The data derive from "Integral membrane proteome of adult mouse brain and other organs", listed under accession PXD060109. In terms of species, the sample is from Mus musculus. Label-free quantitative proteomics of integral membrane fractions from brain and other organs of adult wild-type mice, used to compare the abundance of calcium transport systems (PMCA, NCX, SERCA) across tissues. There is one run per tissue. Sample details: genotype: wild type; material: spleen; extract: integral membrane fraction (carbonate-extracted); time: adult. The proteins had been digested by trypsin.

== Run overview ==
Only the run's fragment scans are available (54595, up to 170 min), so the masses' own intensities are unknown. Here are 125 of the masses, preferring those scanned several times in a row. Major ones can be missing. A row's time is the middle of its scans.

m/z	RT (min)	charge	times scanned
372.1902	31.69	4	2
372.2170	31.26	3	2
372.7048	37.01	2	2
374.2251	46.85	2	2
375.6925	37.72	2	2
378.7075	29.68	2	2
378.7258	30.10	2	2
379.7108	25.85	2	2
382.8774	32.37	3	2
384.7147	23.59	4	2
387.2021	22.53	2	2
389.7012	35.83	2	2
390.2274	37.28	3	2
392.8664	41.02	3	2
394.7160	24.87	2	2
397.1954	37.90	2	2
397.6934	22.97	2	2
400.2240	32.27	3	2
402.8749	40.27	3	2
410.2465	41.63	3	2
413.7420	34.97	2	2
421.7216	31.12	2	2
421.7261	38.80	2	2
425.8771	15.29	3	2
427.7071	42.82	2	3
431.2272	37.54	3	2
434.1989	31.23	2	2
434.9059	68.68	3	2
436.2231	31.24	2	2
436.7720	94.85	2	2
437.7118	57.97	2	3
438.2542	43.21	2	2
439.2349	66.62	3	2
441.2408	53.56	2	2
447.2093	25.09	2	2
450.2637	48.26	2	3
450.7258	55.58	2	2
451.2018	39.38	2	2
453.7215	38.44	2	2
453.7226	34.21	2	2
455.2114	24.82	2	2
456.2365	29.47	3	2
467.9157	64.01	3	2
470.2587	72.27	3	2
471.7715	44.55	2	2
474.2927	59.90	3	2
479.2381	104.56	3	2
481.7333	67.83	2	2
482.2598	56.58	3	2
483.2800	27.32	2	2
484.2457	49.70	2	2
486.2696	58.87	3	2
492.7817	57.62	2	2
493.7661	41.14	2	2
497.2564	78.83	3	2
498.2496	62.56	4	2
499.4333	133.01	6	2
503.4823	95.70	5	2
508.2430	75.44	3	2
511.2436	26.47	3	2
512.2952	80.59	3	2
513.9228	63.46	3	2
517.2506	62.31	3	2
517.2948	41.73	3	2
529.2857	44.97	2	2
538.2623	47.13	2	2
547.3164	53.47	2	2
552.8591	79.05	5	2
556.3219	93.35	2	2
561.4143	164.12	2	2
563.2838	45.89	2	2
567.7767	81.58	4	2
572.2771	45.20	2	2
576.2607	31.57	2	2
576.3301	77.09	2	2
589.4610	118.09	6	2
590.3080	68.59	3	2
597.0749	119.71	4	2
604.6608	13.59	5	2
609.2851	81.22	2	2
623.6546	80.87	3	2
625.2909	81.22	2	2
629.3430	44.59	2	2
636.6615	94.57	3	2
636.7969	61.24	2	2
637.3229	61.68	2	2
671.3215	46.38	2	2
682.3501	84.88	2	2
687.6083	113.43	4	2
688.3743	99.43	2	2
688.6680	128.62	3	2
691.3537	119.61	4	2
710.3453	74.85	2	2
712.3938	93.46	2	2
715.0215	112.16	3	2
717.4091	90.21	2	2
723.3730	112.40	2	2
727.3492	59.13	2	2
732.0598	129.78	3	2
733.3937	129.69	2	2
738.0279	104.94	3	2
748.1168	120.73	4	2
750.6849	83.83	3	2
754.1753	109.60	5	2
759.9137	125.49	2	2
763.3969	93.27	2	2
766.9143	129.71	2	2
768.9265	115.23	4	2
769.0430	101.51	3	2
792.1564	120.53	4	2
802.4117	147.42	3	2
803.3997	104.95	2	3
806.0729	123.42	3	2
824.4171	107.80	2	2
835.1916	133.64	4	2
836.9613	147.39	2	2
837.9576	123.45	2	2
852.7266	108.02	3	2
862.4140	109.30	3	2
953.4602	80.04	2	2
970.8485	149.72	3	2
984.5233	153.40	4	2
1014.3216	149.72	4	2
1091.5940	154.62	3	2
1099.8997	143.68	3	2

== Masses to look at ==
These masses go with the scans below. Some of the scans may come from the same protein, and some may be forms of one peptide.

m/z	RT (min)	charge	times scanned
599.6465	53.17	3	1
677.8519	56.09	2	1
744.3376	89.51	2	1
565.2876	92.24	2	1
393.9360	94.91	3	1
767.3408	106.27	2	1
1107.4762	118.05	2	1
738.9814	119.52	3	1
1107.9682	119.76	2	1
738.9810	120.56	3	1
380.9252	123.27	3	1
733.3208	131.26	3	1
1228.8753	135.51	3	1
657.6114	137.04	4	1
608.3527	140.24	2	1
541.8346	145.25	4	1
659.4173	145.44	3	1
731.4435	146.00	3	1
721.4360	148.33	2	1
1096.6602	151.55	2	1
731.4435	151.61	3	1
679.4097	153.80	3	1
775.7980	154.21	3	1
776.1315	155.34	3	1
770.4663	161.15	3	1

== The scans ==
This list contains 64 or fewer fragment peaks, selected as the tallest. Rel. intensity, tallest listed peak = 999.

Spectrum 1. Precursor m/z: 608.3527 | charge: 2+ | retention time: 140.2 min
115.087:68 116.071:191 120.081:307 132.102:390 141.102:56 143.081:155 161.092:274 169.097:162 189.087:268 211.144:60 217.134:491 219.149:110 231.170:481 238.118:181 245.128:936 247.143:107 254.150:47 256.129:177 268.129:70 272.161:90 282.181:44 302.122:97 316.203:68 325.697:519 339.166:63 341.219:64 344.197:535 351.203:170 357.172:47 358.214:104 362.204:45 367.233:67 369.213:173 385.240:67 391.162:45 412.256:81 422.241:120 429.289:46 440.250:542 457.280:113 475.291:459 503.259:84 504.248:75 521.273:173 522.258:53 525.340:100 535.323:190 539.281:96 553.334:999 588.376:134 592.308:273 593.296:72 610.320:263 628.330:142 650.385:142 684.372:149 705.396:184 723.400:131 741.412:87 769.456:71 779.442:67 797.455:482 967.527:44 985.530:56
Match: STPASLALPFVL
P(correct): 99%
Source protein: Band 3 anion transport protein (Slc4a1, P04919)
Ion assignments: 120.08 -> immonium F | 132.10 -> y1 | 161.09 -> a2 | 189.09 -> b2 | 231.17 -> y2 | 238.12 -> int. PAS-H2O | 254.15 -> int. ASL-H2O | 256.13 -> int. PAS | 268.13 -> b3-H2O | 272.16 -> int. ASL | 282.18 -> int. ALP | 339.17 -> b4-H2O | 344.20 -> int. PFV | 357.17 -> b4 | 358.21 -> int. LPF | 369.21 -> int. PASL | 440.25 -> int. PASLA | 457.28 -> y4-H2O | 475.29 -> y4 | 539.28 -> b6-H2O | 553.33 -> int. PASLAL | 588.38 -> y5 | 610.32 -> b7-H2O | 628.33 -> b7 | 723.40 -> b8-H2O | 741.41 -> b8 | 967.53 -> b10-H2O | 985.53 -> b10

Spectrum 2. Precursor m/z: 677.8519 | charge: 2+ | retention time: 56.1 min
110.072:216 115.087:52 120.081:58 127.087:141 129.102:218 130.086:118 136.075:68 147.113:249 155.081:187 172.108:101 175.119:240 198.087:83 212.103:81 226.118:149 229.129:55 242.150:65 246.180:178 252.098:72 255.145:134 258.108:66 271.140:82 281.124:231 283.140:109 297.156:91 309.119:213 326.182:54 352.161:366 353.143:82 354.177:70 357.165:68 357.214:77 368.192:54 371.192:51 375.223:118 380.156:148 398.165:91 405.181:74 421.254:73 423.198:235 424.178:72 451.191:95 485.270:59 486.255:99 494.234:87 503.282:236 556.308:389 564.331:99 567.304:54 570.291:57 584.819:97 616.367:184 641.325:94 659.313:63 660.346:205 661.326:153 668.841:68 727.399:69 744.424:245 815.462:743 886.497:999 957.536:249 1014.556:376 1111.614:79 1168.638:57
Match: [+27.9949]-ASGPGAAAQIQEVK
P(correct): 50%
Runners-up: AS[+27.9949]GPGAAAQIQEVK 35%
The doubt is over which residue is modified.
Source protein: Band 3 anion transport protein (Slc4a1, P04919)
Ion assignments for the first candidate: 127.09 -> int. GP-CO | 129.10 -> y1-H2O | 130.09 -> y1-NH3 | 147.11 -> y1 | 155.08 -> int. GP | 212.10 -> int. GPG | 226.12 -> int. PGA | 242.15 -> int. QI | 246.18 -> y2 | 258.11 -> int. QE | 271.14 -> int. AAQ | 283.14 -> int. GPGA | 297.16 -> int. PGAA | 357.21 -> y3-H2O | 368.19 -> int. PGAAA | 371.19 -> int. IQE | 375.22 -> y3 | 380.16 -> b5-H2O | 398.17 -> b5 | 451.19 -> b6-H2O | 485.27 -> y4-H2O | 486.26 -> y4-NH3 | 503.28 -> y4 | 556.31 -> y11++ | 584.82 -> y12++ | 616.37 -> y5 | 668.84 -> precursor-H2O++ | 727.40 -> y6-NH3 | 744.42 -> y6 | 815.46 -> y7 | 886.50 -> y8 | 957.54 -> y9 | 1014.56 -> y10 | 1111.61 -> y11 | 1168.64 -> y12

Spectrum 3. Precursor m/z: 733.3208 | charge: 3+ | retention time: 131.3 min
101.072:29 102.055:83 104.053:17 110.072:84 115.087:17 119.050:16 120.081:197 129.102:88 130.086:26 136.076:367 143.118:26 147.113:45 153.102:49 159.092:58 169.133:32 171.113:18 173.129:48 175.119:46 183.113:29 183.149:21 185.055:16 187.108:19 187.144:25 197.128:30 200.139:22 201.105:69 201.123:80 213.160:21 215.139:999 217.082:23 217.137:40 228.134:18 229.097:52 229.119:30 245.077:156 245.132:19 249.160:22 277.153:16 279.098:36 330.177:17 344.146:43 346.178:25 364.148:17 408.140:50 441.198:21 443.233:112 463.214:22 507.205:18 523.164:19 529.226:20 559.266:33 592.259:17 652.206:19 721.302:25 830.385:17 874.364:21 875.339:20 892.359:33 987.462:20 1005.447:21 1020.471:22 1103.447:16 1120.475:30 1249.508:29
Match: VTFDEENGLDEYDEVPMPV
P(correct): 99%
Source protein: Band 3 anion transport protein (Slc4a1, P04919)
Ion assignments: 102.06 -> immonium E | 104.05 -> immonium M | 120.08 -> immonium F | 136.08 -> immonium Y | 143.12 -> int. GL-CO | 171.11 -> int. GL | 173.13 -> a2 | 183.11 -> b2-H2O | 197.13 -> y2-H2O | 201.12 -> b2 | 215.14 -> y2 | 217.08 -> int. DE-CO | 229.12 -> int. LD | 245.08 -> int. DE | 279.10 -> int. YD | 330.18 -> b3-H2O | 344.15 -> int. DEV | 346.18 -> y3 | 364.15 -> int. TFD | 408.14 -> int. DEY | 441.20 -> int. DEVP | 443.23 -> y4 | 463.21 -> b4 | 507.21 -> int. YDEV | 523.16 -> int. DEYD | 592.26 -> b5 | 721.30 -> b6 | 874.36 -> b8-H2O | 875.34 -> b8-NH3 | 892.36 -> b8 | 1005.45 -> b9 | 1103.45 -> b10-NH3 | 1120.48 -> b10 | 1249.51 -> b11

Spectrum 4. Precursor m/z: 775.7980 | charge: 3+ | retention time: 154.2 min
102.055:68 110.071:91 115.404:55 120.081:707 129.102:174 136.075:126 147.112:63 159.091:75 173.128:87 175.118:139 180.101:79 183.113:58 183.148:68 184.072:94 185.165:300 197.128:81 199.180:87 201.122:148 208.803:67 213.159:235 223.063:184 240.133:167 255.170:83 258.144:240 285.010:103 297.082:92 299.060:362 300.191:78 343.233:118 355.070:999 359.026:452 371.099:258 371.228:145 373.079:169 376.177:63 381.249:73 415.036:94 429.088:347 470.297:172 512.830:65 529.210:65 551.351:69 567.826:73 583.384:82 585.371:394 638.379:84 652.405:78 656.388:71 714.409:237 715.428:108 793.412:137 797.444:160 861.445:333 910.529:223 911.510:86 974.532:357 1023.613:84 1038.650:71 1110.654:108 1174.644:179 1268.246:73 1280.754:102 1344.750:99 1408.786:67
Match: ISGLLVSVLVGLSILM[+15.9949]EPILSR
P(correct): 98%
Source protein: Band 3 anion transport protein (Slc4a1, P04919)
Ion assignments: 102.06 -> immonium E | 173.13 -> a2 | 175.12 -> y1 | 183.11 -> b2-H2O | 201.12 -> b2 | 240.13 -> b3-H2O | 258.14 -> b3 | 300.19 -> int. LVS | 343.23 -> a4 | 371.23 -> b4 | 583.38 -> b6 | 585.37 -> y5 | 652.41 -> b7-H2O | 714.41 -> y6 | 797.44 -> y7-CH4SO | 861.45 -> y7 | 910.53 -> y8-CH4SO | 974.53 -> y8 | 1023.61 -> y9-CH4SO | 1038.65 -> b11 | 1110.65 -> y10-CH4SO | 1174.64 -> y10 | 1280.75 -> y12-CH4SO | 1344.75 -> y12

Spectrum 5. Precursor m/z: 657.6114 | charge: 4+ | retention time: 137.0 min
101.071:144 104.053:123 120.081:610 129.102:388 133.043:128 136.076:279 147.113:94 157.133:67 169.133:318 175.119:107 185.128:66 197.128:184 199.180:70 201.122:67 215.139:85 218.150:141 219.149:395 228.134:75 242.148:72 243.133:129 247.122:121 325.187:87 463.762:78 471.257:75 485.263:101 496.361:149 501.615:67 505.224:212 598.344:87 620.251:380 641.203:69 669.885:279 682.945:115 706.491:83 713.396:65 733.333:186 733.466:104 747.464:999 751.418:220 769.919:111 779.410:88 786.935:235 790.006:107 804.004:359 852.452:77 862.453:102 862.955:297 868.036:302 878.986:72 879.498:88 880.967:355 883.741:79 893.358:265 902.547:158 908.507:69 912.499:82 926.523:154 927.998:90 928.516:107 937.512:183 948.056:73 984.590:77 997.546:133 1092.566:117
Match: RLILPLIFRELELQC[+57.0215]LDGDDAK
P(correct): 99%
Source protein: Band 3 anion transport protein (Slc4a1, P04919)
Ion assignments: 101.07 -> immonium Q | 120.08 -> immonium F | 129.10 -> y1-H2O | 133.04 -> immonium C(cam) | 147.11 -> y1 | 201.12 -> y2-NH3 | 218.15 -> y2 | 485.26 -> int. ELEL | 496.36 -> b4 | 505.22 -> y5 | 620.25 -> y6 | 682.95 -> b11++ | 706.49 -> b6 | 733.33 -> y7 | 747.46 -> b12++ | 804.00 -> b13++ | 868.04 -> b14++ | 893.36 -> y8 | 948.06 -> b15++

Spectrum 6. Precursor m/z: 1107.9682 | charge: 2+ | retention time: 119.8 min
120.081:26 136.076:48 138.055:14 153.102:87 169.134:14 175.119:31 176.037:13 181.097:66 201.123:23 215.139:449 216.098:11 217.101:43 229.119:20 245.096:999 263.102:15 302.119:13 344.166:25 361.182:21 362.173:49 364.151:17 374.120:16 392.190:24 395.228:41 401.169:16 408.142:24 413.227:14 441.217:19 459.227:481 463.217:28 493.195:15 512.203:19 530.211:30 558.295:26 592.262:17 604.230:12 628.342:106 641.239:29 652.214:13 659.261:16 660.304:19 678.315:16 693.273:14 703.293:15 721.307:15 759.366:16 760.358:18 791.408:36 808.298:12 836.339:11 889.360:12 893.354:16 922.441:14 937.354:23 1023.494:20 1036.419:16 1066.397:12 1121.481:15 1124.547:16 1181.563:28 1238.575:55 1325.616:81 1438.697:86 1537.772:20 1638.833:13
Relative to scan 3, this peptide measures about 16.98 Da heavier. The peaks in common include that scan's b2, b4, b5, b6 and y2.
Match: VTFDEEN[+0.9840]GLDEYDEVPM[+15.9949]PV
P(correct): 95%
Source protein: Band 3 anion transport protein (Slc4a1, P04919)
Ion assignments: 120.08 -> immonium F | 136.08 -> immonium Y | 201.12 -> b2 | 215.14 -> y2 | 344.17 -> y3-H2O | 362.17 -> y3 | 364.15 -> int. TFD | 374.12 -> int. DEE | 395.23 -> y4-CH4SO | 401.17 -> int. N[+0.9840]GLD | 408.14 -> int. DEY | 441.22 -> y4-H2O | 459.23 -> y4 | 463.22 -> b4 | 493.20 -> int. TFDE | 558.30 -> y5 | 592.26 -> b5 | 703.29 -> b6-H2O | 721.31 -> b6 | 836.34 -> b7 | 893.35 -> b8 | 1121.48 -> b10

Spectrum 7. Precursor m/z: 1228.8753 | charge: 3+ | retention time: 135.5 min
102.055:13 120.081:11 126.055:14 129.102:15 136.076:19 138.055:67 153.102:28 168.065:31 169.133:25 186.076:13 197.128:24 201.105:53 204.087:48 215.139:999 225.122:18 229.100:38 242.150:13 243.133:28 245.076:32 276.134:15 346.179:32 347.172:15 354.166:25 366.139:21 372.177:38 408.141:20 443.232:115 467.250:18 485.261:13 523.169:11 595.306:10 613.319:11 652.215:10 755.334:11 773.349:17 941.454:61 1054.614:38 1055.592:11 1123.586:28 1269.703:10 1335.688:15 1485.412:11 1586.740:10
Against scan 3, this peptide measures about 1486.66 Da heavier. Recurring here: that scan's y2, y3 and y4.
Match: ELELQC[+57.0215]LDGDDAKVTFDEENGLDEYDEVPMPV
P(correct): 90%
Source protein: Band 3 anion transport protein (Slc4a1, P04919)
Ion assignments: 102.06 -> a1 | 120.08 -> immonium F | 136.08 -> immonium Y | 197.13 -> y2-H2O | 201.11 -> int. PM-CO | 215.14 -> y2 | 225.12 -> b2-H2O | 229.10 -> int. PM | 242.15 -> int. LQ | 243.13 -> b2 | 245.08 -> int. DE | 346.18 -> y3 | 354.17 -> b3-H2O | 372.18 -> b3 | 408.14 -> int. DEY | 443.23 -> y4 | 467.25 -> b4-H2O | 485.26 -> b4 | 523.17 -> int. DEYD | 595.31 -> b5-H2O | 613.32 -> b5 | 755.33 -> b6-H2O | 773.35 -> b6 | 1586.74 -> b14

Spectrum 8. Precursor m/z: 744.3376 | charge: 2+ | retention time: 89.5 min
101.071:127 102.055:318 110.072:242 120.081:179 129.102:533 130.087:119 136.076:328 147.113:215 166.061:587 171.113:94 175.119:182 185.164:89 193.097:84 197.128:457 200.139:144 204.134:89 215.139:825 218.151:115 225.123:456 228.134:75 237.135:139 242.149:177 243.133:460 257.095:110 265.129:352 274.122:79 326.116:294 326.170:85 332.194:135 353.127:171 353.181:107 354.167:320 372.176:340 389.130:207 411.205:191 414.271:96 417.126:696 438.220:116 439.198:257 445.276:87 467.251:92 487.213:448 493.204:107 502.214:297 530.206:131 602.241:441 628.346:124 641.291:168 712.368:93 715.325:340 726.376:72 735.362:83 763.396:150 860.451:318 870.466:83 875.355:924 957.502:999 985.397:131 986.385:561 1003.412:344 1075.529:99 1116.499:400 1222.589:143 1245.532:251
Match: ELELQC[+57.0215]LDGD[-18.0106]DAK
P(correct): 50%
Runners-up: ELELQC[+57.0215]LDGDD[-18.0106]AK 35%
The doubt is over which residue is modified.
Source protein: Band 3 anion transport protein (Slc4a1, P04919)
Ion assignments for the first candidate: 101.07 -> immonium Q | 102.06 -> a1 | 129.10 -> y1-H2O | 130.09 -> y1-NH3 | 147.11 -> y1 | 200.14 -> y2-H2O | 215.14 -> a2 | 218.15 -> y2 | 225.12 -> b2-H2O | 242.15 -> int. LQ | 243.13 -> b2 | 274.12 -> int. C[+57.0215]L | 354.17 -> b3-H2O | 372.18 -> b3 | 467.25 -> b4-H2O | 487.21 -> y5 | 493.20 -> y9-H2O++ | 502.21 -> y9++ | 602.24 -> y6 | 715.33 -> y7 | 875.36 -> y8 | 985.40 -> y9-H2O | 986.39 -> y9-NH3 | 1003.41 -> y9 | 1116.50 -> y10 | 1245.53 -> y11

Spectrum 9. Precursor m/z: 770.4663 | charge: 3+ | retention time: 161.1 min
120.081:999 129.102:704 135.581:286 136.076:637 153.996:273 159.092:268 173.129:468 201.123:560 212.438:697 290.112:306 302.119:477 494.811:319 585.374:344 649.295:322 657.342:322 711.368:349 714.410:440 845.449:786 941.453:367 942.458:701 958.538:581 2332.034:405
Against scan 4, this peptide measures about 16.00 Da lighter. The peaks in common include scan 4's b2, y5 and y6. Moved by the same mass: that scan's y7 to 845.45, y8 to 958.54.
Match: ISGLLVSVLVGLSILMEPILSR
P(correct): 60%
Source protein: Band 3 anion transport protein (Slc4a1, P04919), if the peptide is right
Ion assignments: 173.13 -> a2 | 201.12 -> b2 | 585.37 -> y5 | 714.41 -> y6 | 845.45 -> y7 | 958.54 -> y8

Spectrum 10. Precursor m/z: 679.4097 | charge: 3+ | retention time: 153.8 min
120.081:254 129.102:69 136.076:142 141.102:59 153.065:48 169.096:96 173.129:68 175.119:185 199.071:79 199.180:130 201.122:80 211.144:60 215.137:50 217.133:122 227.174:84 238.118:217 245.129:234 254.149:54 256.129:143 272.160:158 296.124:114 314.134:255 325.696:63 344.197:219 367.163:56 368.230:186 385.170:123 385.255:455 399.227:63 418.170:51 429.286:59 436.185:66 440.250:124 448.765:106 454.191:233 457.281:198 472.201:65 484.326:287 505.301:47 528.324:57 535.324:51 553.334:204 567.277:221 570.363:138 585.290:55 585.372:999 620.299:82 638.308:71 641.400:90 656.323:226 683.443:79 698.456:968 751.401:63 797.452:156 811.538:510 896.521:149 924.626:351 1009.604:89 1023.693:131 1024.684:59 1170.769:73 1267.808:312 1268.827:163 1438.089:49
Match: [+27.9949]-STPASLALPFVLILTVPLR
P(correct): 80%
Runners-up: S[+27.9949]TPASLALPFVLILTVPLR 5%
The doubt is over which residue is modified.
Source protein: Band 3 anion transport protein (Slc4a1, P04919)
Ion assignments for the first candidate: 120.08 -> immonium F | 141.10 -> int. PA-CO | 169.10 -> int. PA | 173.13 -> int. SL-CO | 175.12 -> y1 | 199.07 -> b2-H2O | 199.18 -> int. LI-CO | 201.12 -> int. SL | 211.14 -> int. LP | 215.14 -> int. LT | 217.13 -> int. PF-CO | 227.17 -> int. LI | 238.12 -> int. PAS-H2O | 245.13 -> int. PF | 254.15 -> int. ASL-H2O | 256.13 -> int. PAS | 272.16 -> int. ASL | 296.12 -> b3-H2O | 314.13 -> b3 | 344.20 -> int. PFV | 367.16 -> b4-H2O | 368.23 -> y3-NH3 | 385.17 -> b4 | 385.26 -> y3 | 440.25 -> int. PASLA | 454.19 -> b5-H2O | 457.28 -> int. LPFV | 472.20 -> b5 | 484.33 -> y4 | 553.33 -> int. PASLAL | 567.28 -> b6-H2O | 570.36 -> int. PFVLI | 585.29 -> b6 | 585.37 -> y5 | 638.31 -> b7-H2O | 656.32 -> b7 | 698.46 -> y6 | 751.40 -> b8-H2O | 811.54 -> y7 | 924.63 -> y8 | 1023.69 -> y9 | 1170.77 -> y10 | 1267.81 -> y11

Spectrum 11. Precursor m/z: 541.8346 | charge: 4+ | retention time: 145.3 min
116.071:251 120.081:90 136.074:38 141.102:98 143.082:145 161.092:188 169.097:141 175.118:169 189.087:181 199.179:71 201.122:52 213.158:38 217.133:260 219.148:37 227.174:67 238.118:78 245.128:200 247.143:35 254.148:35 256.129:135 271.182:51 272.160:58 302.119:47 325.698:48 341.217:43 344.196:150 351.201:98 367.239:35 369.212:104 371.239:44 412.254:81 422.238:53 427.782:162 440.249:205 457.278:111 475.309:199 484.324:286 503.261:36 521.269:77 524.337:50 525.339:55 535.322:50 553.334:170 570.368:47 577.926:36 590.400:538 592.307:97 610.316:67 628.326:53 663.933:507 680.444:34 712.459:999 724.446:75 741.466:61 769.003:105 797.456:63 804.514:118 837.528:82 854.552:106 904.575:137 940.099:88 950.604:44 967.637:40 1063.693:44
Match: STPASLALPFVLILTVPLRR
P(correct): 99%
Source protein: Band 3 anion transport protein (Slc4a1, P04919)
Ion assignments: 120.08 -> immonium F | 141.10 -> int. PA-CO | 161.09 -> a2 | 169.10 -> int. PA | 175.12 -> y1 | 189.09 -> b2 | 199.18 -> int. LI-CO | 201.12 -> int. SL | 213.16 -> int. VL | 217.13 -> int. PF-CO | 219.15 -> int. FV-CO | 227.17 -> int. LI | 238.12 -> int. PAS-H2O | 245.13 -> int. PF | 247.14 -> int. FV | 254.15 -> int. ASL-H2O | 256.13 -> int. PAS | 271.18 -> y4++ | 272.16 -> int. ASL | 344.20 -> int. PFV | 369.21 -> int. PASL | 371.24 -> y6++ | 427.78 -> y7++ | 440.25 -> int. PASLA | 457.28 -> int. LPFV | 475.31 -> y12+++ | 484.32 -> y8++ | 553.33 -> int. PASLAL | 570.37 -> int. PFVLI | 590.40 -> y10++ | 610.32 -> b7-H2O | 628.33 -> b7 | 663.93 -> y11++ | 712.46 -> y12++ | 724.45 -> y6-NH3 | 741.47 -> y6 | 769.00 -> y13++ | 804.51 -> y14++ | 837.53 -> y7-NH3 | 854.55 -> y7 | 904.58 -> y16++ | 940.10 -> y17++ | 950.60 -> y8-NH3 | 967.64 -> y8 | 1063.69 -> y9-NH3

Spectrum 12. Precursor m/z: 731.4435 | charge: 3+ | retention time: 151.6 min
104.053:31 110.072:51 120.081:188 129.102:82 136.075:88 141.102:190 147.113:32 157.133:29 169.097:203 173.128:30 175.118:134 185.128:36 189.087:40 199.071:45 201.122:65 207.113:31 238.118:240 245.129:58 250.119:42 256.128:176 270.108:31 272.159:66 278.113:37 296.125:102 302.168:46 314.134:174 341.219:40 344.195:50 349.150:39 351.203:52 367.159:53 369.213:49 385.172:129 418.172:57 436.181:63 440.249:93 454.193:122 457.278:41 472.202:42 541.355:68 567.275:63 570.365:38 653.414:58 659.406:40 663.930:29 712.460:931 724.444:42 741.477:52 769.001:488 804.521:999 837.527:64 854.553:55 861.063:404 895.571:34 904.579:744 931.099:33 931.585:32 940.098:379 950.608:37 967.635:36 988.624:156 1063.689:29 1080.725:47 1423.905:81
Against scan 11, the neutral mass is about 28.00 Da heavier. Shared peaks include that scan's y7, y8, y11++, y12++, y13++, y14++, y16++ and y17++.
Match: [+27.9949]-STPASLALPFVLILTVPLRR
P(correct): 60%
Runners-up: S[+27.9949]TPASLALPFVLILTVPLRR 15%; ST[+27.9949]PASLALPFVLILTVPLRR 10%
The doubt is over which residue is modified.
Source protein: Band 3 anion transport protein (Slc4a1, P04919)
Ion assignments for the first candidate: 120.08 -> immonium F | 141.10 -> int. PA-CO | 157.13 -> int. LA-CO | 169.10 -> int. PA | 173.13 -> int. SL-CO | 175.12 -> y1 | 185.13 -> int. LA | 189.09 -> a2 | 199.07 -> b2-H2O | 201.12 -> int. SL | 238.12 -> int. PAS-H2O | 245.13 -> int. PF | 256.13 -> int. PAS | 272.16 -> int. ASL | 296.13 -> b3-H2O | 314.13 -> b3 | 344.20 -> int. PFV | 367.16 -> b4-H2O | 369.21 -> int. PASL | 385.17 -> b4 | 440.25 -> int. PASLA | 454.19 -> b5-H2O | 457.28 -> int. LPFV | 472.20 -> b5 | 541.36 -> y4 | 567.28 -> b6-H2O | 570.37 -> int. PFVLI | 663.93 -> y11++ | 712.46 -> y12++ | 724.44 -> y6-NH3 | 741.48 -> y6 | 769.00 -> y13++ | 804.52 -> y14++ | 837.53 -> y7-NH3 | 854.55 -> y7 | 861.06 -> y15++ | 895.57 -> y16-H2O++ | 904.58 -> y16++ | 931.10 -> y17-H2O++ | 931.59 -> y17-NH3++ | 940.10 -> y17++ | 950.61 -> y8-NH3 | 967.64 -> y8 | 988.62 -> y18++ | 1063.69 -> y9-NH3 | 1080.73 -> y9 | 1423.91 -> y12

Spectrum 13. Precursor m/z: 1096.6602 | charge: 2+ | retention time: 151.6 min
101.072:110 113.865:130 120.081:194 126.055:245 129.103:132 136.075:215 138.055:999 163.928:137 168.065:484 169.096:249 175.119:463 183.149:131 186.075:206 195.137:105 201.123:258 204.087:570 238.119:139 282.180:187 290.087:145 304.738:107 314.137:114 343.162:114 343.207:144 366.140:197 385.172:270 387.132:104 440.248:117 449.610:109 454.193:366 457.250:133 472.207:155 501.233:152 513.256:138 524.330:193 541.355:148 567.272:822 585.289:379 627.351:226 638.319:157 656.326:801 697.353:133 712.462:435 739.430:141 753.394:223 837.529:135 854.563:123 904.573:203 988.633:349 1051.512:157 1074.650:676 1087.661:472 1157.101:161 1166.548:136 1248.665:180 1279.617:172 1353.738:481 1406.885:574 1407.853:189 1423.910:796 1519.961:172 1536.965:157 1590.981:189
Against scan 11, the neutral mass is about 28.00 Da heavier. The peaks in common include that scan's y1, y7, y12++ and y16++. Shifted by that mass: scan 11's b7 to 656.33.
Match: [+27.9949]-STPASLALPFVLILTVPLRR
P(correct): 90%
Source protein: Band 3 anion transport protein (Slc4a1, P04919)
Ion assignments: 120.08 -> immonium F | 169.10 -> int. PA | 175.12 -> y1 | 201.12 -> int. SL | 282.18 -> int. ALP | 314.14 -> b3 | 385.17 -> b4 | 440.25 -> int. PASLA | 454.19 -> b5-H2O | 472.21 -> b5 | 524.33 -> y4-NH3 | 541.36 -> y4 | 567.27 -> b6-H2O | 585.29 -> b6 | 638.32 -> b7-H2O | 656.33 -> b7 | 712.46 -> y12++ | 837.53 -> y7-NH3 | 854.56 -> y7 | 904.57 -> y16++ | 988.63 -> y18++ | 1087.66 -> precursor-H2O++ | 1406.89 -> y12-NH3 | 1423.91 -> y12 | 1519.96 -> y13-NH3 | 1590.98 -> y14-NH3

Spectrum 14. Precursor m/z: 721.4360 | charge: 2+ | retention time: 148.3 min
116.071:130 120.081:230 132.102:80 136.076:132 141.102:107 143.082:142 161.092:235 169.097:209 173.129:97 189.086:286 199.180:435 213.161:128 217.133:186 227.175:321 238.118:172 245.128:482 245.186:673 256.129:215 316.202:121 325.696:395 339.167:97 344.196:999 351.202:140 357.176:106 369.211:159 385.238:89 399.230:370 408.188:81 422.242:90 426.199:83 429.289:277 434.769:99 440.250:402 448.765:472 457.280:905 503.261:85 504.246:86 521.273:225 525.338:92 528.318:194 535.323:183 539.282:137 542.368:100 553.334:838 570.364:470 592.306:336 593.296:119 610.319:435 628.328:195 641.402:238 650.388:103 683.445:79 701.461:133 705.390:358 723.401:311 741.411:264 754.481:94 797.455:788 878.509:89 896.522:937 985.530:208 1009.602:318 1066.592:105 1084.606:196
Relative to scan 1, the neutral mass is about 226.17 Da heavier. The peaks in common include scan 1's b2, b4, b7, b8, b10 and y1. Shifted by that mass: scan 1's y4 to 701.46 (y6 here).
Match: STPASLALPFVLIL
P(correct): 99%
Source protein: Band 3 anion transport protein (Slc4a1, P04919)
Ion assignments: 120.08 -> immonium F | 132.10 -> y1 | 161.09 -> a2 | 189.09 -> b2 | 227.18 -> y2-H2O | 238.12 -> int. PAS-H2O | 245.19 -> y2 | 256.13 -> int. PAS | 339.17 -> b4-H2O | 344.20 -> int. PFV | 357.18 -> b4 | 369.21 -> int. PASL | 426.20 -> b5-H2O | 440.25 -> int. PASLA | 457.28 -> int. LPFV | 539.28 -> b6-H2O | 553.33 -> int. PASLAL | 570.36 -> int. PFVLI | 610.32 -> b7-H2O | 628.33 -> b7 | 701.46 -> y6 | 723.40 -> b8-H2O | 741.41 -> b8 | 985.53 -> b10 | 1066.59 -> b11-H2O | 1084.61 -> b11

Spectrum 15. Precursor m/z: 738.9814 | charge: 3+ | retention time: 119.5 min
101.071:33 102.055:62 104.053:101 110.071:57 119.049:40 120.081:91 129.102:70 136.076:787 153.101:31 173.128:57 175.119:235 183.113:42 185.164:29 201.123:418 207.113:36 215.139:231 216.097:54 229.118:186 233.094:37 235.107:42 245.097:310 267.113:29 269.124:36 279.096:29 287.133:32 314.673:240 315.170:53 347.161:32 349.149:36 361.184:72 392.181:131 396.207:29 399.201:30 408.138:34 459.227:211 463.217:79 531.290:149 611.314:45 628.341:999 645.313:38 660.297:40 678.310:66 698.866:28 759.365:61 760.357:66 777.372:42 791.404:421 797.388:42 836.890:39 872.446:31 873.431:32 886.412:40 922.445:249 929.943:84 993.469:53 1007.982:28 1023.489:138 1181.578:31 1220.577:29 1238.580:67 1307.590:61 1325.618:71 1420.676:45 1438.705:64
Match: VTFDEEN[+0.9840]GLDEYDEVPM[+15.9949]PV
P(correct): 50%
Source protein: Band 3 anion transport protein (Slc4a1, P04919), if the peptide is right
Ion assignments: 102.06 -> immonium E | 104.05 -> immonium M | 120.08 -> immonium F | 136.08 -> immonium Y | 173.13 -> a2 | 183.11 -> b2-H2O | 201.12 -> b2 | 215.14 -> y2 | 408.14 -> int. DEY | 459.23 -> y4 | 463.22 -> b4

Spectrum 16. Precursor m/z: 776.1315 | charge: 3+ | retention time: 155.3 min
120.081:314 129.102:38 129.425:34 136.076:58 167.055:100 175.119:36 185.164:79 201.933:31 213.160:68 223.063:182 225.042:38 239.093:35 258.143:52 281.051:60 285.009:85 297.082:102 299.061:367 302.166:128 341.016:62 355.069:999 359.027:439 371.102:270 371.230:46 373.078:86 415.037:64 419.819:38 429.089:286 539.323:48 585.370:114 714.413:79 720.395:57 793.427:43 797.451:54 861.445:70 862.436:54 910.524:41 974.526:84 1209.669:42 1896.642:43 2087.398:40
Match: ISGLLVSVLVGLSILM[+15.9949]EPILSR as its M+1 isotope
P(correct): 85%
Source protein: Band 3 anion transport protein (Slc4a1, P04919)
Ion assignments: 175.12 -> y1 | 258.14 -> b3 | 371.23 -> b4 | 585.37 -> y5 | 714.41 -> y6 | 797.45 -> y7-CH4SO | 861.45 -> y7 | 974.53 -> y8

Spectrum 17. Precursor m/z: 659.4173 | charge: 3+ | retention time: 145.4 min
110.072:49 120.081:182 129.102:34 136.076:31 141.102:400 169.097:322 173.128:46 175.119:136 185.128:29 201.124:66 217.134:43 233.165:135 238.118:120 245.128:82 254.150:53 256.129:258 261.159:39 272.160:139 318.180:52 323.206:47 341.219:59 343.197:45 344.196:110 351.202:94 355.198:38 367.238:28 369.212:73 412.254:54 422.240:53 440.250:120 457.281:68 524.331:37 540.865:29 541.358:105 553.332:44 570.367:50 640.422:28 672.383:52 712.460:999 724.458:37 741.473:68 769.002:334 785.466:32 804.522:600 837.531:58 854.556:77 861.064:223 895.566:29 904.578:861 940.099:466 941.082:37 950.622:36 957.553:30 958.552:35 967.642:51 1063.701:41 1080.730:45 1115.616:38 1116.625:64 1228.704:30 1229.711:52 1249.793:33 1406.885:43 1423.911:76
Relative to scan 11, the neutral mass is about 188.08 Da lighter. The peaks in common include scan 11's y6, y7, y8, y12++, y13++, y14++, y16++ and y17++. Shifted by that mass: scan 11's b7 to 440.25 (b5 here).
Match: PASLALPFVLILTVPLRR
P(correct): 99%
Source protein: Band 3 anion transport protein (Slc4a1, P04919)
Ion assignments: 120.08 -> immonium F | 141.10 -> a2 | 169.10 -> b2 | 173.13 -> int. SL-CO | 175.12 -> y1 | 185.13 -> int. LA | 201.12 -> int. SL | 217.13 -> int. PF-CO | 238.12 -> b3-H2O | 245.13 -> int. PF | 254.15 -> int. ASL-H2O | 256.13 -> b3 | 272.16 -> int. ASL | 341.22 -> a4 | 343.20 -> int. ASLA | 344.20 -> int. PFV | 351.20 -> b4-H2O | 369.21 -> b4 | 412.25 -> a5 | 422.24 -> b5-H2O | 440.25 -> b5 | 457.28 -> int. LPFV | 524.33 -> y4-NH3 | 540.87 -> y9++ | 541.36 -> y4 | 553.33 -> b6 | 570.37 -> int. PFVLI | 640.42 -> y5 | 712.46 -> y12++ | 741.47 -> y6 | 769.00 -> y13++ | 804.52 -> y14++ | 837.53 -> y7-NH3 | 854.56 -> y7 | 861.06 -> y15++ | 895.57 -> y16-H2O++ | 904.58 -> y16++ | 940.10 -> y17++ | 950.62 -> y8-NH3 | 967.64 -> y8 | 1063.70 -> y9-NH3 | 1080.73 -> y9 | 1406.89 -> y12-NH3 | 1423.91 -> y12

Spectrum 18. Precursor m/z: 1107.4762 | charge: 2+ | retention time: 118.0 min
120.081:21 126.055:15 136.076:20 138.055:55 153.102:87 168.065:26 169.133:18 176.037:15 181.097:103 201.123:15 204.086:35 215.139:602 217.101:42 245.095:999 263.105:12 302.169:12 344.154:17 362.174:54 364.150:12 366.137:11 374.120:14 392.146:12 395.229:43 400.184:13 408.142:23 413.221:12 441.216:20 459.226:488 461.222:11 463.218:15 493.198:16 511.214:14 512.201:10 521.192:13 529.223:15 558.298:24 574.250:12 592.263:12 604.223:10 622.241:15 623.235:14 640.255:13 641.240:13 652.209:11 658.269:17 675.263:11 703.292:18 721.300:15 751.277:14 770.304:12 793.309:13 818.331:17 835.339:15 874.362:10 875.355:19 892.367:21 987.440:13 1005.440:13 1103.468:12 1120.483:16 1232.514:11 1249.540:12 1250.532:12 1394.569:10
Relative to scan 6, this peptide measures about 0.98 Da lighter. The peaks in common include that scan's b2, b4, b5, b6, y2, y3, y4 and y5. Shifted by that mass: scan 6's b7 to 835.34, b8 to 892.37, b10 to 1120.48.
Match: VTFDEENGLDEYDEVPM[+15.9949]PV
P(correct): 99%
Source protein: Band 3 anion transport protein (Slc4a1, P04919)
Ion assignments: 120.08 -> immonium F | 136.08 -> immonium Y | 201.12 -> b2 | 215.14 -> y2 | 217.10 -> int. PM[+15.9949]-CO | 245.10 -> int. PM[+15.9949] | 263.11 -> int. FD | 362.17 -> y3 | 364.15 -> int. TFD | 374.12 -> int. DEE | 392.15 -> int. FDE | 395.23 -> y4-CH4SO | 400.18 -> int. NGLD | 408.14 -> int. DEY | 441.22 -> y4-H2O | 459.23 -> y4 | 463.22 -> b4 | 558.30 -> y5 | 574.25 -> b5-H2O | 592.26 -> b5 | 703.29 -> b6-H2O | 721.30 -> b6 | 818.33 -> b7-NH3 | 835.34 -> b7 | 874.36 -> b8-H2O | 875.36 -> b8-NH3 | 892.37 -> b8 | 987.44 -> b9-H2O | 1005.44 -> b9 | 1103.47 -> b10-NH3 | 1120.48 -> b10 | 1232.51 -> b11-NH3 | 1249.54 -> b11 | 1250.53 -> b11 isotope | 1394.57 -> b12-H2O

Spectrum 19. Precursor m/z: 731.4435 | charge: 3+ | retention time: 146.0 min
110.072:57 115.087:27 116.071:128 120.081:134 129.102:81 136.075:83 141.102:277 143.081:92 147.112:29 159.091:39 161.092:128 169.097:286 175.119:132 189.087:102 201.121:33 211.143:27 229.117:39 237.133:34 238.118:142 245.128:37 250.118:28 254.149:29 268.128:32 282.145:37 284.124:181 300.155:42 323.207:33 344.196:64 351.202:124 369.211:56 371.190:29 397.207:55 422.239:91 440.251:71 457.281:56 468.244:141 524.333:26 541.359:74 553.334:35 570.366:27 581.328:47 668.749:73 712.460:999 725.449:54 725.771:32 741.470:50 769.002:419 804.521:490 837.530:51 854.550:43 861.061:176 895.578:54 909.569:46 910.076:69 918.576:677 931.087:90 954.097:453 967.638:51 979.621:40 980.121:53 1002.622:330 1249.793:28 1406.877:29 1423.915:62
Same neutral mass as scan 13, in a different charge state, but 6 min earlier. A modification may sit on another residue here, which would move the fragments between the two sites. Shared peaks include that scan's y1, y4, y7, y12 and y12++.
Match: STPAS[+27.9949]LALPFVLILTVPLRR
P(correct): 90%
Source protein: Band 3 anion transport protein (Slc4a1, P04919)
Ion assignments: 120.08 -> immonium F | 141.10 -> int. PA-CO | 161.09 -> a2 | 169.10 -> int. PA | 175.12 -> y1 | 189.09 -> b2 | 201.12 -> int. TV | 211.14 -> int. LP | 229.12 -> int. S[+27.9949]L | 245.13 -> int. PF | 268.13 -> b3-H2O | 282.15 -> int. AS[+27.9949]L-H2O | 284.12 -> int. PAS[+27.9949] | 300.16 -> int. AS[+27.9949]L | 344.20 -> int. PFV | 371.19 -> int. AS[+27.9949]LA | 397.21 -> int. PAS[+27.9949]L | 457.28 -> int. LPFV | 468.24 -> int. PAS[+27.9949]LA | 524.33 -> y4-NH3 | 541.36 -> y4 | 570.37 -> int. PFVLI | 581.33 -> int. PAS[+27.9949]LAL | 668.75 -> y18+++ | 712.46 -> y12++ | 725.77 -> precursor-NH3+++ | 741.47 -> y6 | 769.00 -> y13++ | 804.52 -> y14++ | 837.53 -> y7-NH3 | 854.55 -> y7 | 861.06 -> y15++ | 909.57 -> y16-H2O++ | 910.08 -> y16-H2O++ isotope | 918.58 -> y16++ | 954.10 -> y17++ | 967.64 -> y8 | 1002.62 -> y18++ | 1406.88 -> y12-NH3 | 1423.92 -> y12

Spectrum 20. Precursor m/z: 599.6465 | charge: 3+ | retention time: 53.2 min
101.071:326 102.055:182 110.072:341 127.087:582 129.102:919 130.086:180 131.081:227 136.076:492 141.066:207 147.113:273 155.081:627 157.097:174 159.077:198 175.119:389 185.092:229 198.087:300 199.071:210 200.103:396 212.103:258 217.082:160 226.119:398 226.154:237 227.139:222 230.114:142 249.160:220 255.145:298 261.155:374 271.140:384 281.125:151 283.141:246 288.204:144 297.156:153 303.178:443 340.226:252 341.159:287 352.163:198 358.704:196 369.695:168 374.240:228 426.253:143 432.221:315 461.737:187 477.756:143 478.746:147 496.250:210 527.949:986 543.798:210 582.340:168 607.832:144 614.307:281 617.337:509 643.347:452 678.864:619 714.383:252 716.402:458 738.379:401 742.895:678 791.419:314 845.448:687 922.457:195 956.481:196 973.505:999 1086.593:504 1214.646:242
Match: ASGPGAAAQIQEVK[+57.0215]EQR
P(correct): 90%
Source protein: Band 3 anion transport protein (Slc4a1, P04919)
Ion assignments: 101.07 -> immonium Q | 102.06 -> immonium E | 127.09 -> int. GP-CO | 131.08 -> a2 | 141.07 -> b2-H2O | 155.08 -> int. GP | 159.08 -> b2 | 175.12 -> y1 | 198.09 -> b3-H2O | 200.10 -> int. AQ | 212.10 -> int. GPG | 226.12 -> int. PGA | 271.14 -> int. AAQ | 283.14 -> int. GPGA | 297.16 -> int. PGAA | 303.18 -> y2 | 352.16 -> b5-H2O | 358.70 -> y5++ | 432.22 -> y3 | 478.75 -> y7-NH3++ | 496.25 -> int. PGAAAQ | 527.95 -> y14+++ | 543.80 -> y8++ | 607.83 -> y9++ | 617.34 -> y4 | 643.35 -> y10++ | 678.86 -> y11++ | 714.38 -> y12++ | 716.40 -> y5 | 742.90 -> y13++ | 791.42 -> y14++ | 845.45 -> y6 | 956.48 -> y7-NH3 | 973.51 -> y7 | 1086.59 -> y8 | 1214.65 -> y9

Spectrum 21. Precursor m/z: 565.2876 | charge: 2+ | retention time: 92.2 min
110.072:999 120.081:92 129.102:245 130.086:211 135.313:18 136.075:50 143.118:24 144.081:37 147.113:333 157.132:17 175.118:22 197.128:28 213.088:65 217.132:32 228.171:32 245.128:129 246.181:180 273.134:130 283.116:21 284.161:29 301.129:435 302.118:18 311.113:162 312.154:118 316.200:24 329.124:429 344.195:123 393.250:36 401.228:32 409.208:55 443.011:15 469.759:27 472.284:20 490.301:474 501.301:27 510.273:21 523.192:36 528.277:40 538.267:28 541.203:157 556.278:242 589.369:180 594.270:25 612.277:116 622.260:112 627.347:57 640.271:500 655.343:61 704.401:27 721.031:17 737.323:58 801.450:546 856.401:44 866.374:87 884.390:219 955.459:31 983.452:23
Match: [+27.9949]-YHPDVPFVK
P(correct): 90%
Source protein: Band 3 anion transport protein (Slc4a1, P04919)
Ion assignments: 110.07 -> immonium H | 120.08 -> immonium F | 129.10 -> y1-H2O | 130.09 -> y1-NH3 | 136.08 -> immonium Y | 147.11 -> y1 | 197.13 -> int. VP | 213.09 -> int. PD | 217.13 -> int. PF-CO | 228.17 -> y2-H2O | 245.13 -> int. PF | 246.18 -> y2 | 301.13 -> a2 | 311.11 -> b2-H2O | 312.15 -> int. PDV | 329.12 -> b2 | 344.20 -> int. VPF | 393.25 -> y3 | 401.23 -> y7++ | 409.21 -> int. PDVP | 469.76 -> y8++ | 490.30 -> y4 | 523.19 -> b4-H2O | 541.20 -> b4 | 556.28 -> precursor-H2O++ | 589.37 -> y5 | 612.28 -> a5 | 622.26 -> b5-H2O | 640.27 -> b5 | 655.34 -> int. PDVPFV | 704.40 -> y6 | 737.32 -> b6 | 801.45 -> y7 | 856.40 -> a7 | 866.37 -> b7-H2O | 884.39 -> b7 | 955.46 -> a8 | 983.45 -> b8

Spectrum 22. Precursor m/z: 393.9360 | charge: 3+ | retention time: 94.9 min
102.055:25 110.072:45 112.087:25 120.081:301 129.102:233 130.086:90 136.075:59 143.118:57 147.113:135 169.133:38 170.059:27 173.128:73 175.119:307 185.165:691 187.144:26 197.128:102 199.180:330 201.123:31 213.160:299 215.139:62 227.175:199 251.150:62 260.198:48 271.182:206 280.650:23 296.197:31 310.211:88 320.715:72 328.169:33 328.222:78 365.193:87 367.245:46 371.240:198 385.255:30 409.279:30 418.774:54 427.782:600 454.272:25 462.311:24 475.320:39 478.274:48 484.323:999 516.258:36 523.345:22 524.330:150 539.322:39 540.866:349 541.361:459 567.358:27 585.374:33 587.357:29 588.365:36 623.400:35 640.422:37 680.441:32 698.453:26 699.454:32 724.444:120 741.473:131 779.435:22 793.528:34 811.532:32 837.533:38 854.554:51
Relative to scan 17, this peptide measures about 796.44 Da lighter. The peaks in common include that scan's y1, y4, y5, y6, y7 and y9++.
Match: VLILTVPLRR
P(correct): 99%
Source protein: Band 3 anion transport protein (Slc4a1, P04919)
Ion assignments: 112.09 -> immonium R-NH3 | 169.13 -> int. VP-CO | 173.13 -> int. TV-CO | 175.12 -> y1 | 185.17 -> a2 | 187.14 -> int. LT-CO | 197.13 -> int. VP | 199.18 -> int. LI-CO | 201.12 -> int. TV | 213.16 -> b2 | 215.14 -> int. LT | 227.18 -> int. LI | 271.18 -> y4++ | 310.21 -> int. VPL | 320.72 -> y5++ | 328.22 -> int. ILT | 367.25 -> int. PLR | 371.24 -> y6++ | 418.77 -> y7-H2O++ | 427.78 -> y7++ | 475.32 -> y8-H2O++ | 484.32 -> y8++ | 523.35 -> y4-H2O | 524.33 -> y4-NH3 | 540.87 -> y9++ | 541.36 -> y4 | 623.40 -> y5-NH3 | 640.42 -> y5 | 724.44 -> y6-NH3 | 741.47 -> y6 | 837.53 -> y7-NH3 | 854.55 -> y7

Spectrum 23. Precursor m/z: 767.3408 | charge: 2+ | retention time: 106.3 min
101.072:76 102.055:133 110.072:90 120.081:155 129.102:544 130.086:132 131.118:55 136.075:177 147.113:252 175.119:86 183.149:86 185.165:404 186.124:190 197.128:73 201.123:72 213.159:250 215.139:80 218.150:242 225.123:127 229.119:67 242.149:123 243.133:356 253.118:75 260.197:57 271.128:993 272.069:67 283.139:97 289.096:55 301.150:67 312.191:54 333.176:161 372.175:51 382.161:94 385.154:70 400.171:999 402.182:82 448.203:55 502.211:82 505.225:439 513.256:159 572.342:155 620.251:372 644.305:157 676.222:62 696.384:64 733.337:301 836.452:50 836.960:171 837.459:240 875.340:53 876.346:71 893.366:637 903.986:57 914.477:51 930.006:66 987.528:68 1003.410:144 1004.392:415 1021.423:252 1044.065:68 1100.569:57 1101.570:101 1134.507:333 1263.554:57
Relative to scan 5, the neutral mass is about 1093.75 Da lighter. The peaks in common include scan 5's y1, y2, y5, y6, y7 and y8.
Match: [+27.9949]-ELELQC[+57.0215]LDGDDAK
P(correct): 90%
Source protein: Band 3 anion transport protein (Slc4a1, P04919)
Ion assignments: 101.07 -> immonium Q | 102.06 -> immonium E | 129.10 -> y1-H2O | 130.09 -> y1-NH3 | 147.11 -> y1 | 201.12 -> y2-NH3 | 218.15 -> y2 | 229.12 -> int. LD | 242.15 -> int. LQ | 243.13 -> a2 | 253.12 -> b2-H2O | 271.13 -> b2 | 289.10 -> int. QC[+57.0215] | 333.18 -> y3 | 372.18 -> a3 | 382.16 -> b3-H2O | 400.17 -> b3 | 402.18 -> int. LQC[+57.0215] | 448.20 -> y4 | 502.21 -> y9-H2O++ | 505.23 -> y5 | 513.26 -> b4 | 620.25 -> y6 | 733.34 -> y7 | 876.35 -> y8-NH3 | 893.37 -> y8 | 1003.41 -> y9-H2O | 1004.39 -> y9-NH3 | 1021.42 -> y9 | 1134.51 -> y10 | 1263.55 -> y11

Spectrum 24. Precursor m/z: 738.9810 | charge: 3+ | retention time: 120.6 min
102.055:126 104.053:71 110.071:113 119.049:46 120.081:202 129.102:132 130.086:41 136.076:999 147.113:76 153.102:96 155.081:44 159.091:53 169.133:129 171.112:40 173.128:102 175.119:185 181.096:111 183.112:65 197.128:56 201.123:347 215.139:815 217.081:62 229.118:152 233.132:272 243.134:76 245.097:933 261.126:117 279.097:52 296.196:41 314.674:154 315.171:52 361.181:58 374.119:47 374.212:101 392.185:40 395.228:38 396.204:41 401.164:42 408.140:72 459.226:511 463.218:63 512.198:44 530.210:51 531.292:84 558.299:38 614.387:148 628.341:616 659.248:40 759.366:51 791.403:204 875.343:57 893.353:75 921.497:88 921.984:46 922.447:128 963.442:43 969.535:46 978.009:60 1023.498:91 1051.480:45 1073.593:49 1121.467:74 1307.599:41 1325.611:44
Same neutral mass as scan 6, at another charge. The peaks in common include scan 6's b2, b4, b8, b10, y2, y4 and y5.
Match: VTFDEEN[+0.9840]GLDEYDEVPM[+15.9949]PV
P(correct): 70%
Runners-up: VTFDEEN[+0.9840]GLDEYDEVP[+15.9949]MPV 15%
The doubt is over which residue is modified.
Source protein: Band 3 anion transport protein (Slc4a1, P04919)
Ion assignments for the first candidate: 102.06 -> immonium E | 104.05 -> immonium M | 120.08 -> immonium F | 136.08 -> immonium Y | 173.13 -> a2 | 183.11 -> b2-H2O | 197.13 -> y2-H2O | 201.12 -> b2 | 215.14 -> y2 | 374.12 -> int. DEE | 395.23 -> y4-CH4SO | 401.16 -> int. N[+0.9840]GLD | 408.14 -> int. DEY | 459.23 -> y4 | 463.22 -> b4 | 558.30 -> y5 | 875.34 -> b8-H2O | 893.35 -> b8 | 1121.47 -> b10

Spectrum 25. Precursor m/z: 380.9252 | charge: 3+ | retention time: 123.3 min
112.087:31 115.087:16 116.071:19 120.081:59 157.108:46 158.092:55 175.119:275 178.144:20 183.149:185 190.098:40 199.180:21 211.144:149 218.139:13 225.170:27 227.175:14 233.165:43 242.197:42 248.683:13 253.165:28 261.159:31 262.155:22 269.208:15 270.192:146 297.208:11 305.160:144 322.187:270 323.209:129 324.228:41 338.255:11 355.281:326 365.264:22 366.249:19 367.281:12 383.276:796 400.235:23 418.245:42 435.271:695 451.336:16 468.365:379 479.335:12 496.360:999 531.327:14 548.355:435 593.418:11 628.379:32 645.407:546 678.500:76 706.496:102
Match: RLILPLIFR
P(correct): 99%
Source protein: Band 3 anion transport protein (Slc4a1, P04919)
Ion assignments: 112.09 -> immonium R-NH3 | 120.08 -> immonium F | 157.11 -> y1-H2O | 158.09 -> y1-NH3 | 175.12 -> y1 | 183.15 -> int. LP-CO | 199.18 -> int. LI-CO | 211.14 -> int. LP | 218.14 -> y3++ | 227.18 -> int. LI | 233.17 -> int. IF-CO | 242.20 -> a2 | 248.68 -> b4++ | 253.17 -> b2-NH3 | 261.16 -> int. IF | 270.19 -> b2 | 297.21 -> b5++ | 305.16 -> y2-NH3 | 322.19 -> y2 | 323.21 -> y5++ | 324.23 -> int. ILP | 355.28 -> a3 | 365.26 -> b3-H2O | 366.25 -> b3-NH3 | 383.28 -> b3 | 418.25 -> y3-NH3 | 435.27 -> y3 | 468.37 -> a4 | 479.34 -> b4-NH3 | 496.36 -> b4 | 531.33 -> y4-NH3 | 548.36 -> y4 | 593.42 -> b5 | 628.38 -> y5-NH3 | 645.41 -> y5 | 678.50 -> a6 | 706.50 -> b6

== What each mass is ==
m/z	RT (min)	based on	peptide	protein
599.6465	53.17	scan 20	ASGPGAAAQIQEVK[+57.0215]EQR	Slc4a1
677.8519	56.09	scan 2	[+27.9949]-ASGPGAAAQIQEVK (site uncertain)	Slc4a1
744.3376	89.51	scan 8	ELELQC[+57.0215]LDGD[-18.0106]DAK (site uncertain)	Slc4a1
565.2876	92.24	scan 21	[+27.9949]-YHPDVPFVK	Slc4a1
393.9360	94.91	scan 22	VLILTVPLRR	Slc4a1
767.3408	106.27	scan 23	[+27.9949]-ELELQC[+57.0215]LDGDDAK	Slc4a1
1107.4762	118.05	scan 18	VTFDEENGLDEYDEVPM[+15.9949]PV	Slc4a1
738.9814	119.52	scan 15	VTFDEEN[+0.9840]GLDEYDEVPM[+15.9949]PV (only a guess)	Slc4a1, if the peptide is right
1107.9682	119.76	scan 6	VTFDEEN[+0.9840]GLDEYDEVPM[+15.9949]PV	Slc4a1
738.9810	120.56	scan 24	VTFDEEN[+0.9840]GLDEYDEVPM[+15.9949]PV (site uncertain)	Slc4a1
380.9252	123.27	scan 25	RLILPLIFR	Slc4a1
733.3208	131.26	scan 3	VTFDEENGLDEYDEVPMPV	Slc4a1
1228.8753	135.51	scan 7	ELELQC[+57.0215]LDGDDAKVTFDEENGLDEYDEVPMPV	Slc4a1
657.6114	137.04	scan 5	RLILPLIFRELELQC[+57.0215]LDGDDAK	Slc4a1
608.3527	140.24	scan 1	STPASLALPFVL	Slc4a1
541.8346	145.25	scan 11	STPASLALPFVLILTVPLRR	Slc4a1
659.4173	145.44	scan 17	PASLALPFVLILTVPLRR	Slc4a1
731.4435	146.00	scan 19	STPAS[+27.9949]LALPFVLILTVPLRR	Slc4a1
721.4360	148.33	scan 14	STPASLALPFVLIL	Slc4a1
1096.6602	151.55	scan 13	[+27.9949]-STPASLALPFVLILTVPLRR	Slc4a1
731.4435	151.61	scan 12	[+27.9949]-STPASLALPFVLILTVPLRR (site uncertain)	Slc4a1
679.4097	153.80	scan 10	[+27.9949]-STPASLALPFVLILTVPLR (site uncertain)	Slc4a1
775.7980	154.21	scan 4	ISGLLVSVLVGLSILM[+15.9949]EPILSR	Slc4a1
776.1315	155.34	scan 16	ISGLLVSVLVGLSILM[+15.9949]EPILSR as its M+1 isotope	Slc4a1
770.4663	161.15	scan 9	ISGLLVSVLVGLSILMEPILSR (uncertain)	Slc4a1, if the peptide is right

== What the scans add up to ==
- Scans 1, 2, 3, 4, 5, 6, 7, 8, 10, 11, 12, 13, 14, 16, 17, 18, 19, 20, 21, 22, 23, 24 and 25: 15 peptides of Band 3 anion transport protein (Slc4a1, P04919). These scans cover residues 762-800, 836-844 and 870-929 of its 929 residues. Scans 9 and 15 may belong here too.